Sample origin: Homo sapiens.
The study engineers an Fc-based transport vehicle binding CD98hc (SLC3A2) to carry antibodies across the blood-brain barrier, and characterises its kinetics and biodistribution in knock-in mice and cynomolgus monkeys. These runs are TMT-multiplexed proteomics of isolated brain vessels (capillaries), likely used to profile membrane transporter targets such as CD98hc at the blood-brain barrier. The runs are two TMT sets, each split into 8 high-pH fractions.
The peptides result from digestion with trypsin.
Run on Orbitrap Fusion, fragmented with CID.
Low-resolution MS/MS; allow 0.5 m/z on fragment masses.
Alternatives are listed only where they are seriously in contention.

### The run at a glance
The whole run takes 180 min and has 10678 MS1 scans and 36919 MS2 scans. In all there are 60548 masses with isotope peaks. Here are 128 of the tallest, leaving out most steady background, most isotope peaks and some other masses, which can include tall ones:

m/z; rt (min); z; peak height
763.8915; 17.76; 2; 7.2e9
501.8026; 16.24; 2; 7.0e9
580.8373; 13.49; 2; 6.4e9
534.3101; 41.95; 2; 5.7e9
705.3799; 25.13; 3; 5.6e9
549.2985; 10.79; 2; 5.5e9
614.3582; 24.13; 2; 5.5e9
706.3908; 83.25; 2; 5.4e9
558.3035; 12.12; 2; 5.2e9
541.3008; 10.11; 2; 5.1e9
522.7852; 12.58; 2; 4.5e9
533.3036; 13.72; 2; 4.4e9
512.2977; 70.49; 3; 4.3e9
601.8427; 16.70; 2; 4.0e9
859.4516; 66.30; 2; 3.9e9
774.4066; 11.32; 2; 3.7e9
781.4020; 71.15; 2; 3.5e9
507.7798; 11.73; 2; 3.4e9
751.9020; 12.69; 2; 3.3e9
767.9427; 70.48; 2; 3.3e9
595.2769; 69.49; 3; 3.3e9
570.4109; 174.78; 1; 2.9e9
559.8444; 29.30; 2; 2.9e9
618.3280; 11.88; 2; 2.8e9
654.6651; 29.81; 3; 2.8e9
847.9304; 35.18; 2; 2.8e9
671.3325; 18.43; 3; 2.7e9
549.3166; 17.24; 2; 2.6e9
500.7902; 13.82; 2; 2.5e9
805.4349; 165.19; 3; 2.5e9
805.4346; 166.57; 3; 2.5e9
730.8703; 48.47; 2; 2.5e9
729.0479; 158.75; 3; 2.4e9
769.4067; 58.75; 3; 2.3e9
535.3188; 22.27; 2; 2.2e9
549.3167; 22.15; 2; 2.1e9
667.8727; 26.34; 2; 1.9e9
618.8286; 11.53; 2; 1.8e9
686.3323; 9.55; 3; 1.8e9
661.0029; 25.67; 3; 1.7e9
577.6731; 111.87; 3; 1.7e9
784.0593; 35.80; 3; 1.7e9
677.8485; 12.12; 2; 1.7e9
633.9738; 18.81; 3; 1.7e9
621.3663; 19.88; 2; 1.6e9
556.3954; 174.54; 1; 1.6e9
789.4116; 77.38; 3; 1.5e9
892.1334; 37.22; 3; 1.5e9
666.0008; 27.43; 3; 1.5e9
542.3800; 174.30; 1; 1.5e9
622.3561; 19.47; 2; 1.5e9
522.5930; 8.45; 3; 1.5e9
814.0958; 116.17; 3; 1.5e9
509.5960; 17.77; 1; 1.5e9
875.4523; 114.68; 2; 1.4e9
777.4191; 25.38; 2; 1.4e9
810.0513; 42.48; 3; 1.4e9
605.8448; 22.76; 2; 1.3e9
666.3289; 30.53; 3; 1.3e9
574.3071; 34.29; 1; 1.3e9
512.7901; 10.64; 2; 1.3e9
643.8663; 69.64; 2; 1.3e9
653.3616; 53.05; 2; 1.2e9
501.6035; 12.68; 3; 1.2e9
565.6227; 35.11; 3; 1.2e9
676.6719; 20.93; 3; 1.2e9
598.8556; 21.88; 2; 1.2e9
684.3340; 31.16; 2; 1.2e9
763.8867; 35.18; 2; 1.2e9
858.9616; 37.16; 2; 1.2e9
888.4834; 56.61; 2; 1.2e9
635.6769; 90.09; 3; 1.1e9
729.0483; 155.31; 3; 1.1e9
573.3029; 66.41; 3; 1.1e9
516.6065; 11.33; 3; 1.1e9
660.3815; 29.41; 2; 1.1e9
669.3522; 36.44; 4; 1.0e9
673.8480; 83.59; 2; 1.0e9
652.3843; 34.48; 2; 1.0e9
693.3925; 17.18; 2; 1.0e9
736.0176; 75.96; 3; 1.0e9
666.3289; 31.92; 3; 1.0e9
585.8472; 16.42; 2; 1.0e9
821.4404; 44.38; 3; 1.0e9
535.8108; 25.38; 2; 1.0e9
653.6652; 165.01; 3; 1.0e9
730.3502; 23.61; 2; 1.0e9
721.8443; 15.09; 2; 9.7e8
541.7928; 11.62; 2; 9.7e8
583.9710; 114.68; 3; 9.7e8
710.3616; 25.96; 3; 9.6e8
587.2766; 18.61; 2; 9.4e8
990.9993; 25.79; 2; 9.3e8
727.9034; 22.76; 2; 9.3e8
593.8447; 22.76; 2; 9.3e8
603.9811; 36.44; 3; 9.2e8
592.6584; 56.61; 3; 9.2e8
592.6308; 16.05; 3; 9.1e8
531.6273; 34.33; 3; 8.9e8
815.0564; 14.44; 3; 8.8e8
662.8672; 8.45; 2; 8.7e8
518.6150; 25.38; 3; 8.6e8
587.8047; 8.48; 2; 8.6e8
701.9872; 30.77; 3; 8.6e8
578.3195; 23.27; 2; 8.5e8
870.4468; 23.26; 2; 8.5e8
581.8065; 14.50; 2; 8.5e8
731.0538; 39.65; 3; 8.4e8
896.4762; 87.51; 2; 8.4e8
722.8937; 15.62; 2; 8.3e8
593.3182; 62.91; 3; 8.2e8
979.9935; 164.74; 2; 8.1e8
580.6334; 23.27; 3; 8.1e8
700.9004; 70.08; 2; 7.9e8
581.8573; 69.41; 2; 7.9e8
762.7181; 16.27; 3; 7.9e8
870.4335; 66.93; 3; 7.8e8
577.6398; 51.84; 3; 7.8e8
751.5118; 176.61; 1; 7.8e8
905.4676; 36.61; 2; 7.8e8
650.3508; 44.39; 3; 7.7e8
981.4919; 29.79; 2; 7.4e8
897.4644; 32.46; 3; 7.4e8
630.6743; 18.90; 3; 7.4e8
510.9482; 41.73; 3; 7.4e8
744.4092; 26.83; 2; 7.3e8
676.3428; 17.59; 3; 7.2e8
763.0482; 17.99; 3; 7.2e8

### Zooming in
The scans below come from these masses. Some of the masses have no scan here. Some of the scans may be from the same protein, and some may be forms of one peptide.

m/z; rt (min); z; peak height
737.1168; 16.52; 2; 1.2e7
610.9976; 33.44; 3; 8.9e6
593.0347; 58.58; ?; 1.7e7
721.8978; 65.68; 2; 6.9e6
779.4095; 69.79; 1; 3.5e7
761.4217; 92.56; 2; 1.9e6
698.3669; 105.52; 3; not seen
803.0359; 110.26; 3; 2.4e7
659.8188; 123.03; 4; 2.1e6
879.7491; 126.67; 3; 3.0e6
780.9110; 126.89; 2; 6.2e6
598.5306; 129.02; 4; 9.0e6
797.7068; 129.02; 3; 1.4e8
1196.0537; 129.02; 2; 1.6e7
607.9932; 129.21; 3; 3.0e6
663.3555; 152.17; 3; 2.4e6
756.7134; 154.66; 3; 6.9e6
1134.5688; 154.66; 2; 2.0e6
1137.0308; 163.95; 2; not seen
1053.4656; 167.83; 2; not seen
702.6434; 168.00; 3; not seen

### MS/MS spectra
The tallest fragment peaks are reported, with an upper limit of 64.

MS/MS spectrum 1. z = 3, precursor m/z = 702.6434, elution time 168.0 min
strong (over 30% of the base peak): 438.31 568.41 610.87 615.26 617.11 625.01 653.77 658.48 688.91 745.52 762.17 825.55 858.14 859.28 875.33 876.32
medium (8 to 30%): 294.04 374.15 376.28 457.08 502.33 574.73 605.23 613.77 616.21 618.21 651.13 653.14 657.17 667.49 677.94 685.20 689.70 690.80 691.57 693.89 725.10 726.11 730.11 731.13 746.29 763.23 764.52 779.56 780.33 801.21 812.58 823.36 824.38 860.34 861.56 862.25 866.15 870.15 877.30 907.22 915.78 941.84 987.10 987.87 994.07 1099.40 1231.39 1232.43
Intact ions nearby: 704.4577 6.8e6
Interpreted peaks:
294.04 y2
457.08 y3
568.41 b8++
617.11 y4
618.21 y4 13C
625.01 b9++
653.77 b10++
688.91 b11++
730.11 y5
731.13 y5 13C
745.52 b12++
762.17 b5
801.21 y6
825.55 b13++
858.14 y7
859.28 y7 13C
875.33 b6
876.32 b6 13C
987.10 b15++
1231.39 y10
Best hit: [+229.1629]-ADDC[+57.0215]ALPYLGAIC[+57.0215]YC[+57.0215]D
Reliability: confident, 99%
From: Tubulointerstitial nephritis antigen-like (TINAGL1, Q9GZM7)

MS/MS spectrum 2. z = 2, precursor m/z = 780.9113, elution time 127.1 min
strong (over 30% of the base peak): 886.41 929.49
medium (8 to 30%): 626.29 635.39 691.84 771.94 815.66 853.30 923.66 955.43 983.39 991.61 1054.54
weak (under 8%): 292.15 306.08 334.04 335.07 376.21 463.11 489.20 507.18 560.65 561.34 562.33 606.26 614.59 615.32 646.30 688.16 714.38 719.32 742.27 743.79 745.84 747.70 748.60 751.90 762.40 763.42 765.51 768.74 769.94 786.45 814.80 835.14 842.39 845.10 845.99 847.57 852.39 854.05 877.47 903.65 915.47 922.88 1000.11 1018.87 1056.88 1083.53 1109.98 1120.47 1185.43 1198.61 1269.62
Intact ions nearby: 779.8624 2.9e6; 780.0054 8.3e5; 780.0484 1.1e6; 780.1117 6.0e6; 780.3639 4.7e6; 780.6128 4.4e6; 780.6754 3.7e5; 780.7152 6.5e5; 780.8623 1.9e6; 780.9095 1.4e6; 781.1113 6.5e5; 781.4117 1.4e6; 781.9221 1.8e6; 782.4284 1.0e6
Interpreted peaks:
292.15 y2
489.20 y5-H2O
507.18 y5
606.26 y6
646.30 b4
719.32 y7
771.94 precursor-H2O++
842.39 b6
915.47 y9
955.43 b7
1054.54 b8
1198.61 b10
1269.62 b11
Best hit: [+229.1629]-GEETPVIVGSALC[+57.0215]
Reliability: probable, 90%
From: Elongation factor Tu, mitochondrial (TUFM, P49411)

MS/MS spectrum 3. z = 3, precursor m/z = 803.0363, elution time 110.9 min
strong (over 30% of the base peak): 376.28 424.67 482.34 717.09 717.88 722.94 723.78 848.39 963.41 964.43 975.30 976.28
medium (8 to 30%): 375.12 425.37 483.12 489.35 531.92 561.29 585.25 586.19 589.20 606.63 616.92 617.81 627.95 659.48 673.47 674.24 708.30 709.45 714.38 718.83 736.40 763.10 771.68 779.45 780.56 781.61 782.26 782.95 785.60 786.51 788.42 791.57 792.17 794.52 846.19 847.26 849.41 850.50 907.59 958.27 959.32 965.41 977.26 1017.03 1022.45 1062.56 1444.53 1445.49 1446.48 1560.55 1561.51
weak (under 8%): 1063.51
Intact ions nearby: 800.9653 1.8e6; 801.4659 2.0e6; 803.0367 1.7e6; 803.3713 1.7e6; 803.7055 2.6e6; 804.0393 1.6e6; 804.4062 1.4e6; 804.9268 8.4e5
Interpreted peaks:
376.28 y1
424.67 y5++
482.34 y6++
489.35 y2
531.92 y7++
585.25 b4-H2O
616.92 b9++
673.47 b10++
717.09 y10++
722.94 b11++
781.61 y11++
846.19 b6
848.39 y5
849.41 y5 13C
958.27 b7-NH3
963.41 y6
964.43 y6 13C
975.30 b7
1062.56 y7
1063.51 y7 13C
1444.53 b11
Best hit: QWQC[+57.0215]DQEPC[+57.0215]LVDPDM[+15.9949]IK[+229.1629]
Reliability: likely, 65%
Also possible: QWQC[+57.0215]DQEPC[+57.0215]LVDP[+15.9949]DMIK[+229.1629] [unlikely, 30%]
Localization is not certain.
From: Tubulointerstitial nephritis antigen-like (TINAGL1, Q9GZM7)

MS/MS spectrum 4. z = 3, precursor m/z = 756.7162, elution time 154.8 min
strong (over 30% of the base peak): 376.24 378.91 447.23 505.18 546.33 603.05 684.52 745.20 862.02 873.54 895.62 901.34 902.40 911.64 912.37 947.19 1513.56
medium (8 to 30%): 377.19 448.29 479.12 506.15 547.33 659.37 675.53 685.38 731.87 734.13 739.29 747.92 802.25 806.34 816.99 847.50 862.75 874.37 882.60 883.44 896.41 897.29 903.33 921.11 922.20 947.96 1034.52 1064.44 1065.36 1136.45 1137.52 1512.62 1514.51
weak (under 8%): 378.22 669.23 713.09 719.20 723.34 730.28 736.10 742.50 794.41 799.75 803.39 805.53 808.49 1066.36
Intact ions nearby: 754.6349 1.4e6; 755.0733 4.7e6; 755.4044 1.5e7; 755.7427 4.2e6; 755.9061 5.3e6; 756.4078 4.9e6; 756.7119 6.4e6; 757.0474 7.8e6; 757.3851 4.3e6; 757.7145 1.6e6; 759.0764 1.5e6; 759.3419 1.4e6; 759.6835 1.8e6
Interpreted peaks:
376.24 y1
377.19 y1 13C
378.91 y5++
447.23 y2
448.29 y2 13C
479.12 b4
546.33 y3
547.33 y3 13C
603.05 y9++
659.37 y4
675.53 y10-H2O++
684.52 y10++
734.13 y11++
747.92 b13-H2O++
802.25 b7
805.53 b14++
862.02 b15++
895.62 y14++
901.34 b8
911.64 b16++
947.19 b17++
1064.44 b9
1512.62 b13
Best hit: FSDEPPEVYGDFEPLVAK[+229.1629]
Reliability: confident, 99%
From: Isoform 2 of Torsin-1A-interacting protein 1 (TOR1AIP1, Q5JTV8-2) (or a close relative)

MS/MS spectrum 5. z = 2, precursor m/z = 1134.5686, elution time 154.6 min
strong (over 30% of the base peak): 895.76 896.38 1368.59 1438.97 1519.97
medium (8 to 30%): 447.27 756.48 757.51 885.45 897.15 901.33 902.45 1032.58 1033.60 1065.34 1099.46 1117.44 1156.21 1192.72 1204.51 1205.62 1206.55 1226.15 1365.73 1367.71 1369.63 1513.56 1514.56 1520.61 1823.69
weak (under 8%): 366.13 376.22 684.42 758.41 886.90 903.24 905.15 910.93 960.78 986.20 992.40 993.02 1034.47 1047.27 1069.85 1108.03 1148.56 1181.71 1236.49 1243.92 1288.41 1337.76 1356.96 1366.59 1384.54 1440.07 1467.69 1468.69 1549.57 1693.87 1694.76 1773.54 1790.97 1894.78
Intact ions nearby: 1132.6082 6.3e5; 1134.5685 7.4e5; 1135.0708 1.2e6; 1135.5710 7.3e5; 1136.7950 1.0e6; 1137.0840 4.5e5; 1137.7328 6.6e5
The same neutral mass as scan 4, at another charge and at about the same time. The peaks in common include scan 4's b8, y1, y2, y10++ and y14++.
Interpreted peaks:
376.22 y1
447.27 y2
684.42 y10++
756.48 y5
885.45 y6
895.76 y14++
901.33 b8
902.45 b8 13C
1032.58 y7
1204.51 y9
1236.49 b11
1367.71 y10
1694.76 a15
Best hit: FSDEPPEVYGDFEPLVAK[+229.1629]
Reliability: probable, 90%
From: Isoform 2 of Torsin-1A-interacting protein 1 (TOR1AIP1, Q5JTV8-2) (or a close relative)

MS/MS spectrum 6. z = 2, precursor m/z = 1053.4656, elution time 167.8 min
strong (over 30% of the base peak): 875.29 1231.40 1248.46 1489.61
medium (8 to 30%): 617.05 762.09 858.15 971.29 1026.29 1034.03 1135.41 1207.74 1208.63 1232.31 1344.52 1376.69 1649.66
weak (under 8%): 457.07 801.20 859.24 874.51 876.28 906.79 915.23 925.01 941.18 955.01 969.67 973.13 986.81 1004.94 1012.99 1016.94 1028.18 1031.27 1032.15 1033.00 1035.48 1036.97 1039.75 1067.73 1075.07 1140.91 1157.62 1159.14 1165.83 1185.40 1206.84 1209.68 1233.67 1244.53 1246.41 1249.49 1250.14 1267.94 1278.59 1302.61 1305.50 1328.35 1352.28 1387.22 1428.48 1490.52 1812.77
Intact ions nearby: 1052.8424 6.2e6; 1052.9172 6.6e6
The same neutral mass as scan 1, at another charge and at about the same time. The peaks in common include that scan's b5, b6, y3, y4, y6, y7 and y10.
Interpreted peaks:
457.07 y3
617.05 y4
762.09 b5
801.20 y6
858.15 y7
859.24 y7 13C
875.29 b6
876.28 b6 13C
971.29 y8
1135.41 b8
1231.40 y10
1232.31 y10 13C
1248.46 b9
1249.49 b9 13C
1305.50 b10
1344.52 y11
1376.69 b11
1489.61 b12
1490.52 b12 13C
1649.66 b13
1812.77 b14
Best hit: [+229.1629]-ADDC[+57.0215]ALPYLGAIC[+57.0215]YC[+57.0215]D
Reliability: confident, 99%
From: Tubulointerstitial nephritis antigen-like (TINAGL1, Q9GZM7)

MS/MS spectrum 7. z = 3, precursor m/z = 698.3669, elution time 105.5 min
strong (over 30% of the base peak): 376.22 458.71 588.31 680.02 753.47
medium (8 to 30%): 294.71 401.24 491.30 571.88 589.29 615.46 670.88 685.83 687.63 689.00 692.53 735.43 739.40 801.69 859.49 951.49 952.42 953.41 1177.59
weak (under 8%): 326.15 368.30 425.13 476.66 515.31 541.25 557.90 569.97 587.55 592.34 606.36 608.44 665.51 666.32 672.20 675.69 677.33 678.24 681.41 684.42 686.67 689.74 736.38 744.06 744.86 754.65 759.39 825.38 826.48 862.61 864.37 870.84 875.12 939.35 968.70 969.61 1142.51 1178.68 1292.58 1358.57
Interpreted peaks:
294.71 y3++
368.30 y4++
376.22 y1
401.24 b5++
458.71 b6++
491.30 y2
515.31 b7++
571.88 b8++
588.31 y3
606.36 b9-H2O++
615.46 b9++
670.88 b10-H2O++
680.02 b10++
692.53 precursor-H2O+++
735.43 y4
736.38 y4 13C
753.47 b11++
801.69 b12++
859.49 b13++
864.37 y5
875.12 y13++
951.49 y6
1142.51 b8
1177.59 y8
1178.68 y8 13C
1292.58 y9
1358.57 b10
Best hit: [+229.1629]-DRANDDLLSEFPDK[+229.1629]
Reliability: confident, 99%
From: Disks large homolog 4 (DLG4, P78352)

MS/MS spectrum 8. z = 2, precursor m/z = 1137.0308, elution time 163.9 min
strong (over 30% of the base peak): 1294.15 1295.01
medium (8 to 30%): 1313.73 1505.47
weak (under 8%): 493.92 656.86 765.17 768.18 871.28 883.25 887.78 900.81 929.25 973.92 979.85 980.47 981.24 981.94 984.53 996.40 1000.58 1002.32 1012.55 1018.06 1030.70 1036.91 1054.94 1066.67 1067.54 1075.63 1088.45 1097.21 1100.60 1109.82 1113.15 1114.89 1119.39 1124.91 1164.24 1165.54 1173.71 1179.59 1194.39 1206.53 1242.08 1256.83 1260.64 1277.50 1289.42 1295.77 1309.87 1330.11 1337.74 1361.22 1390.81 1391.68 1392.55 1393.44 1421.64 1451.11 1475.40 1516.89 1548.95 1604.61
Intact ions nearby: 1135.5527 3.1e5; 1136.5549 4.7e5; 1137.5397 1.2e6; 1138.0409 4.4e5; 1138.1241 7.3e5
Interpreted peaks:
996.40 b9
1067.54 b10
1119.39 y8
1206.53 y9
1277.50 y10
1505.47 y12
1604.61 y13
Best hit: FGDVLHVIDASDEEWWQAR
Reliability: likely, 80%
Also possible: another sequence or form [unlikely, 20%]
From: Disks large homolog 4 (DLG4, P78352), if the peptide is right

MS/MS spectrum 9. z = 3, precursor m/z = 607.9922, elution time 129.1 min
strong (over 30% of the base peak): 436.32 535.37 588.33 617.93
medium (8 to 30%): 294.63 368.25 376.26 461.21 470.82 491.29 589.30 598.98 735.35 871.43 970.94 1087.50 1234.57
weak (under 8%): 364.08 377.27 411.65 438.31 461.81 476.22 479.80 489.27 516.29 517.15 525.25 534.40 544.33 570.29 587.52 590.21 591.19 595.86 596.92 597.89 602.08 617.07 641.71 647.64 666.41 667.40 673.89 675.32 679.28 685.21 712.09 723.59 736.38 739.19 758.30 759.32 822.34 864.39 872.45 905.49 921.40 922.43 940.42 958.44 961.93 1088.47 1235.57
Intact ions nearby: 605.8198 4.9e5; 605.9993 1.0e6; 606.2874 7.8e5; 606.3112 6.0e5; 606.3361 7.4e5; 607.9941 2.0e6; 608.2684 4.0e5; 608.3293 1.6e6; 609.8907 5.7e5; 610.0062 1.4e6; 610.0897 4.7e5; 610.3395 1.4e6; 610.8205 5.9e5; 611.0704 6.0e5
Compared with scan 7, this peptide measures about 271.12 Da lighter. Shared peaks include scan 7's y1, y2, y3, y3++, y4, y4++ and y5. Shifted by that mass, divided by the ion's charge: scan 7's b8 to 871.43 (b6 here), b8++ to 436.32 (b6++ here), b9++ to 479.80 (b7++ here), b10 to 1087.50 (b8 here), b10++ to 544.33 (b8++ here).
Interpreted peaks:
294.63 y3++
368.25 y4++
376.26 y1
377.27 y1 13C
436.32 b6++
470.82 b7-H2O++
476.22 y6++
479.80 b7++
491.29 y2
535.37 b8-H2O++
544.33 b8++
570.29 y3-H2O
588.33 y3
617.93 b9++
666.41 b10++
735.35 y4
736.38 y4 13C
758.30 b5
759.32 b5 13C
864.39 y5
871.43 b6
872.45 b6 13C
940.42 b7-H2O
958.44 b7
1087.50 b8
1088.47 b8 13C
1234.57 b9
1235.57 b9 13C
Best hit: [+229.1629]-ANDDLLSEFPDK[+229.1629]
Reliability: confident, 99%
From: Disks large homolog 4 (DLG4, P78352)

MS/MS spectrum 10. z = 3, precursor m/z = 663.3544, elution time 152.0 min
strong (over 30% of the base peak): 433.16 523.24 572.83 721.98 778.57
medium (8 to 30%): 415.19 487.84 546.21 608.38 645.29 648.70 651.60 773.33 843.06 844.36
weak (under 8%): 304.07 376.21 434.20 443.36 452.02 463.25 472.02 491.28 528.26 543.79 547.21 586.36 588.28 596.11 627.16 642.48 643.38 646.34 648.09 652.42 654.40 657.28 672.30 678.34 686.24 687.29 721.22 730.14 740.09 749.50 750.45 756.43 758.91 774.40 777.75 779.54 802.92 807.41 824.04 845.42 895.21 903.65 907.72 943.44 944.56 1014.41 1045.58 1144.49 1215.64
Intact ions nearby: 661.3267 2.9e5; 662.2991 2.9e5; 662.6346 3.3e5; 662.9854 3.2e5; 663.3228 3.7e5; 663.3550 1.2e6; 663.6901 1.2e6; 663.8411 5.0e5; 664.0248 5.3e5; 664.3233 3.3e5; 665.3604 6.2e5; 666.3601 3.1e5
Interpreted peaks:
304.07 y2
415.19 y3-H2O
433.16 y3
434.20 y3 13C
487.84 b7++
523.24 b8++
528.26 y4-H2O
546.21 y4
547.21 y4 13C
572.83 b9++
608.38 b10++
645.29 y5
646.34 y5 13C
651.60 y12++
672.30 b11++
721.98 b12++
773.33 y6
778.57 b13++
843.06 b14++
844.36 y7
845.42 y7 13C
943.44 y8
944.56 y8 13C
1014.41 y9
1045.58 b8
1144.49 b9
1215.64 b10
Best hit: [+229.1629]-SLEQSEAAVAQVLEER
Reliability: confident, 99%
From: Leucine zipper putative tumor suppressor 3 (LZTS3, O60299)

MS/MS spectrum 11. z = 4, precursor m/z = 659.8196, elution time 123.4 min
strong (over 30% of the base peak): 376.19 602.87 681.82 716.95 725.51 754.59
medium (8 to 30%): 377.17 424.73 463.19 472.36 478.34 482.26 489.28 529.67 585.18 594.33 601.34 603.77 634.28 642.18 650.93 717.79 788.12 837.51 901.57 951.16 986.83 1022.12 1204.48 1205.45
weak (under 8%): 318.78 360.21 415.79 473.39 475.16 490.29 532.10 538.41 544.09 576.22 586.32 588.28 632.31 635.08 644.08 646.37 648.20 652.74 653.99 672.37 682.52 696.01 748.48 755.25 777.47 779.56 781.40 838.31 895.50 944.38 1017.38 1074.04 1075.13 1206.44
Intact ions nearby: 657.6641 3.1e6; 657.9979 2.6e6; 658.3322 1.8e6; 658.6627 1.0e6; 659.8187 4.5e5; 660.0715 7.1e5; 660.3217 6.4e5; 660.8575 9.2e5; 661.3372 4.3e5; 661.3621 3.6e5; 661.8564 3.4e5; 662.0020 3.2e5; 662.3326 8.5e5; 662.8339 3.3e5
Interpreted peaks:
318.78 y3++
376.19 y1
377.17 y1 13C
424.73 y5++
472.36 y2-NH3
473.39 y2-NH3 13C
482.26 y6++
489.28 y2
490.29 y2 13C
544.09 b2
588.28 y8++
602.87 b7++
642.18 b8-H2O++
672.37 b3
716.95 y10++
781.40 y11++
788.12 b10++
837.51 b11++
1204.48 b7
1205.45 b7 13C
Best hit: [+229.1629]-QWQC[+57.0215]DQEPC[+57.0215]LVDPDM[+15.9949]IK[+229.1629]
Reliability: confident, 99%
From: Tubulointerstitial nephritis antigen-like (TINAGL1, Q9GZM7)

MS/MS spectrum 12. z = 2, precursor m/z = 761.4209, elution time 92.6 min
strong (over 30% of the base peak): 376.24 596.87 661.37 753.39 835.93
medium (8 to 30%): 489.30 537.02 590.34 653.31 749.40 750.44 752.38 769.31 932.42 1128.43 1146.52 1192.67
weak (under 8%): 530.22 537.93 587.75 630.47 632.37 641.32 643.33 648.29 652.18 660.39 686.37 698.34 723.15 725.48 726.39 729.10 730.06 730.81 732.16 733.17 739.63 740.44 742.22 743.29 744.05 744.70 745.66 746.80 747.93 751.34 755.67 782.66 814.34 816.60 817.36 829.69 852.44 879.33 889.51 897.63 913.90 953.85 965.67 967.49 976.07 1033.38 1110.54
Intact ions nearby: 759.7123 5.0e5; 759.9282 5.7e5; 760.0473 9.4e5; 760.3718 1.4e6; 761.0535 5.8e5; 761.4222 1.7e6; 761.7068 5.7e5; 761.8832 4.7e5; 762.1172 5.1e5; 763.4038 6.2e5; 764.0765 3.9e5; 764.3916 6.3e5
Interpreted peaks:
376.24 y1
489.30 y2
590.34 y3
596.87 y8++
652.18 b6-H2O
653.31 y9++ or b6-NH3
752.38 precursor-H2O++
753.39 y4
769.31 b7
852.44 y5
932.42 b8
967.49 y6
1033.38 b9
1128.43 b10-H2O
1146.52 b10
1192.67 y8
Best hit: SELPQDVYTIK[+229.1629]
Reliability: confident, 99%
From: Serine/threonine-protein phosphatase 2A 56 kDa regulatory subunit delta isoform (PPP2R5D, Q14738)

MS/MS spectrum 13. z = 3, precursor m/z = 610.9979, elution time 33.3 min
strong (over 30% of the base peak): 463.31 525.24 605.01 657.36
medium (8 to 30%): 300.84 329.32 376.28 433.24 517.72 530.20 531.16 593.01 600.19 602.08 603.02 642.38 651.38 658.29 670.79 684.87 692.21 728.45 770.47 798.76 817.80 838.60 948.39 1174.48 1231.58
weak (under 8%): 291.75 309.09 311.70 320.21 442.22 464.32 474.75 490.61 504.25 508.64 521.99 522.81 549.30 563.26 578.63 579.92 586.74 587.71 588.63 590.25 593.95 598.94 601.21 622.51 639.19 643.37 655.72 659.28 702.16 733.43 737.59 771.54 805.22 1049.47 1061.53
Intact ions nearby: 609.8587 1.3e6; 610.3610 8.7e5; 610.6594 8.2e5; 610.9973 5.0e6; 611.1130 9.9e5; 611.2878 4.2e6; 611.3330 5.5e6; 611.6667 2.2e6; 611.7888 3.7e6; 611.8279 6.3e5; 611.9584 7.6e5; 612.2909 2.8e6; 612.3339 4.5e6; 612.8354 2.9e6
Interpreted peaks:
300.84 y3++
329.32 y4++
376.28 y1
433.24 y6-H2O++
442.22 y6++
463.31 y2
464.32 y2 13C
474.75 b6++
530.20 b3
586.74 y8++
605.01 precursor-H2O+++
642.38 y9-H2O++ or b4-NH3
651.38 y9++
657.36 y4
658.29 y4 13C
684.87 b10++
728.45 b11++ or y11-H2O++
770.47 y5
771.54 y5 13C
948.39 b6
1061.53 b7
1174.48 b8
1231.58 b9
Best hit: [+229.1629]-KGDEC[+57.0215]ELLGHSK[+229.1629]
Reliability: possible, 55%
Also possible: K[+229.1629]GDEC[+57.0215]ELLGHSK[+229.1629] [possible, 40%]
Localization is not certain.
From: Elongation factor Tu, mitochondrial (TUFM, P49411)

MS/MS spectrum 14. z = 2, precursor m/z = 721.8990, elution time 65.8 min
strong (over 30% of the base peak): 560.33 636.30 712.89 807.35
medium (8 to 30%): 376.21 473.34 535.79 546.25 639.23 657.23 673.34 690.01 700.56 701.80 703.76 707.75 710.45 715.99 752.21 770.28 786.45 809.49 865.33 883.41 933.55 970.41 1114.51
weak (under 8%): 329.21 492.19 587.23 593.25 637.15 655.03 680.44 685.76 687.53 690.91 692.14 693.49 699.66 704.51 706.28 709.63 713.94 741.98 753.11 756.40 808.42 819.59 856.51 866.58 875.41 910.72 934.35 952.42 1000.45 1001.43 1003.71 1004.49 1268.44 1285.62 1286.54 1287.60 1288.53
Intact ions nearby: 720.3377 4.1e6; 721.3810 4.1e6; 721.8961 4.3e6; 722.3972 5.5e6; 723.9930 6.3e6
Interpreted peaks:
376.21 y1
473.34 y2
492.19 b4-H2O
535.79 y7++
560.33 y3
593.25 y8++
639.23 b5-H2O
657.23 b5
673.34 y4
712.89 precursor-H2O++
752.21 b6-H2O
753.11 b6-H2O 13C
770.28 b6
786.45 y5
865.33 b7-H2O
883.41 b7
933.55 y6
952.42 b8-H2O
970.41 b8
Best hit: EQDHFLISPK[+229.1629]
Reliability: confident, 99%
From: Beta-adducin (ADD2, P35612)

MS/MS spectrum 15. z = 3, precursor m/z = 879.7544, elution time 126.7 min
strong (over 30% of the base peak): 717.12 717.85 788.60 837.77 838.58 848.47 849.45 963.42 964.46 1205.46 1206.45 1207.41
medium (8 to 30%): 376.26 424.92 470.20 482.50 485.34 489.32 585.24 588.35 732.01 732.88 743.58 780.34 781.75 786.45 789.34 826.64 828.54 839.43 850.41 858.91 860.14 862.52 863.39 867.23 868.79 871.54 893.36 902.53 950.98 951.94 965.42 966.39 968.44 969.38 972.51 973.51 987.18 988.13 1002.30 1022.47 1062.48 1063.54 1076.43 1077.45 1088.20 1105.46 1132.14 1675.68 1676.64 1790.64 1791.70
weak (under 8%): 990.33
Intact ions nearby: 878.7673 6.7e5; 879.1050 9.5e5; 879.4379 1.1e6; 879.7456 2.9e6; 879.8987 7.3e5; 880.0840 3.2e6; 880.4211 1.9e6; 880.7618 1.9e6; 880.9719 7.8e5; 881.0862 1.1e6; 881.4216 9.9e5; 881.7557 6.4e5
Interpreted peaks:
376.26 y1
424.92 y5++
482.50 y6++
489.32 y2
588.35 y8++
717.12 y10++
732.01 b9++
781.75 y11++
788.60 b10++
837.77 b11++
848.47 y5
849.45 y5 13C
951.94 b13++
963.42 y6
1062.48 y7
1063.54 y7 13C
1076.43 b6
1205.46 b7
Best hit: [+229.1629]-Q[+0.9840]WQC[+57.0215]DQEPC[+57.0215]LVDP[+15.9949]DMIK[+229.1629]
Reliability: unlikely, 35%
Also possible: [+229.1629]-Q[+0.9840]WQC[+57.0215]DQEPC[+57.0215]LVDPDM[+15.9949]IK[+229.1629] [unlikely, 35%]; [+229.1629]-QWQC[+57.0215]DQ[+0.9840]EPC[+57.0215]LVDPDM[+15.9949]IK[+229.1629] [unlikely, 15%]; [+229.1629]-QWQ[+0.9840]C[+57.0215]DQEPC[+57.0215]LVDPDM[+15.9949]IK[+229.1629] [unlikely, 10%]
Localization is not certain.
From: Tubulointerstitial nephritis antigen-like (TINAGL1, Q9GZM7)

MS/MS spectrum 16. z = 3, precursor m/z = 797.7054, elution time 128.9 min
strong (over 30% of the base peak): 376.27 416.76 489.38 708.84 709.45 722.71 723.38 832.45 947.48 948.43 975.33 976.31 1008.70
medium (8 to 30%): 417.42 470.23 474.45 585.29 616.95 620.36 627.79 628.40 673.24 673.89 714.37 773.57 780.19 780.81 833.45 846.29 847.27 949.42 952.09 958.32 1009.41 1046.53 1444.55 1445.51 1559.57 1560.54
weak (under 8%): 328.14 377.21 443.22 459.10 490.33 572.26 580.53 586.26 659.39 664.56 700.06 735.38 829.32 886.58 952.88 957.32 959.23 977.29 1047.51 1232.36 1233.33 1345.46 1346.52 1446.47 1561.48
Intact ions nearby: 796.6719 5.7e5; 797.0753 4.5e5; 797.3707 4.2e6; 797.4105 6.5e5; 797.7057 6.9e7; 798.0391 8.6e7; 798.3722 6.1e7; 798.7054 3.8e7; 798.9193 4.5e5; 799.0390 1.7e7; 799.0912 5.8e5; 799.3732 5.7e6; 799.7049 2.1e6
Interpreted peaks:
376.27 y1
377.21 y1 13C
416.76 y5++
443.22 b3
474.45 y6++
489.38 y2
490.33 y2 13C
580.53 y8++
585.29 b4-H2O
616.95 b9++
620.36 y3
673.24 b10++
708.84 y10++
722.71 b11++
735.38 y4
773.57 y11++
780.81 b12++
832.45 y5
833.45 y5 13C
846.29 b6
847.27 b6 13C
947.48 y6
948.43 y6 13C
952.09 b15++
957.32 b7-H2O
958.32 b7-NH3
959.23 b7-NH3 13C
975.33 b7
976.31 b7 13C
1008.70 b16++
1046.53 y7
1047.51 y7 13C
1232.36 b9
1233.33 b9 13C
1345.46 b10
1346.52 b10 13C
1444.55 b11
1445.51 b11 13C
1559.57 b12
1560.54 b12 13C
Best hit: QWQC[+57.0215]DQEPC[+57.0215]LVDPDMIK[+229.1629]
Reliability: confident, 99%
From: Tubulointerstitial nephritis antigen-like (TINAGL1, Q9GZM7)

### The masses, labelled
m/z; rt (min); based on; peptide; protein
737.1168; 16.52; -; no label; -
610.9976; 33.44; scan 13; [+229.1629]-KGDEC[+57.0215]ELLGHSK[+229.1629] (site uncertain); TUFM
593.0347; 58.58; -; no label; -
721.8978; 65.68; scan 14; EQDHFLISPK[+229.1629]; ADD2
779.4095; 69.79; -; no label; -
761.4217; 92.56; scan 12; SELPQDVYTIK[+229.1629]; PPP2R5D
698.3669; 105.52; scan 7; [+229.1629]-DRANDDLLSEFPDK[+229.1629]; DLG4
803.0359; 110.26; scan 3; QWQC[+57.0215]DQEPC[+57.0215]LVDPDM[+15.9949]IK[+229.1629] (site uncertain); TINAGL1
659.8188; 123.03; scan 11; [+229.1629]-QWQC[+57.0215]DQEPC[+57.0215]LVDPDM[+15.9949]IK[+229.1629]; TINAGL1
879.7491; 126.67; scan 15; [+229.1629]-Q[+0.9840]WQC[+57.0215]DQEPC[+57.0215]LVDP[+15.9949]DMIK[+229.1629] (site uncertain); TINAGL1
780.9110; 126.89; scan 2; [+229.1629]-GEETPVIVGSALC[+57.0215]; TUFM
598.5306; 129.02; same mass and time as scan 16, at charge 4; QWQC[+57.0215]DQEPC[+57.0215]LVDPDMIK[+229.1629]; TINAGL1
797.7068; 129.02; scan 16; QWQC[+57.0215]DQEPC[+57.0215]LVDPDMIK[+229.1629]; TINAGL1
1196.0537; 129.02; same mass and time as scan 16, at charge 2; QWQC[+57.0215]DQEPC[+57.0215]LVDPDMIK[+229.1629]; TINAGL1
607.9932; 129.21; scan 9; [+229.1629]-ANDDLLSEFPDK[+229.1629]; DLG4
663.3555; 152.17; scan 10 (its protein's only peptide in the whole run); [+229.1629]-SLEQSEAAVAQVLEER; LZTS3 (rests on one peptide)
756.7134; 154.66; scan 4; FSDEPPEVYGDFEPLVAK[+229.1629]; TOR1AIP1 (or a close relative)
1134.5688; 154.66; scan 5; FSDEPPEVYGDFEPLVAK[+229.1629]; TOR1AIP1 (or a close relative)
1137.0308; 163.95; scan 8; FGDVLHVIDASDEEWWQAR (uncertain); DLG4, if the peptide is right
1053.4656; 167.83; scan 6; [+229.1629]-ADDC[+57.0215]ALPYLGAIC[+57.0215]YC[+57.0215]D; TINAGL1
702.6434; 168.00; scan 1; [+229.1629]-ADDC[+57.0215]ALPYLGAIC[+57.0215]YC[+57.0215]D; TINAGL1

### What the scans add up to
- Scans 1, 3, 6, 11, 15 and 16: 2 peptides of Tubulointerstitial nephritis antigen-like (TINAGL1, Q9GZM7). These scans cover residues 59-74 and 132-148 of its 467 residues.
- Scans 2 and 13: 2 peptides of Elongation factor Tu, mitochondrial (TUFM, P49411). These scans cover residues 213-225 and 289-300 of its 455 residues.
- Scans 7 and 9: 2 peptides of Disks large homolog 4 (DLG4, P78352). These scans cover residues 545-558 of its 724 residues. Scan 8 may belong here too.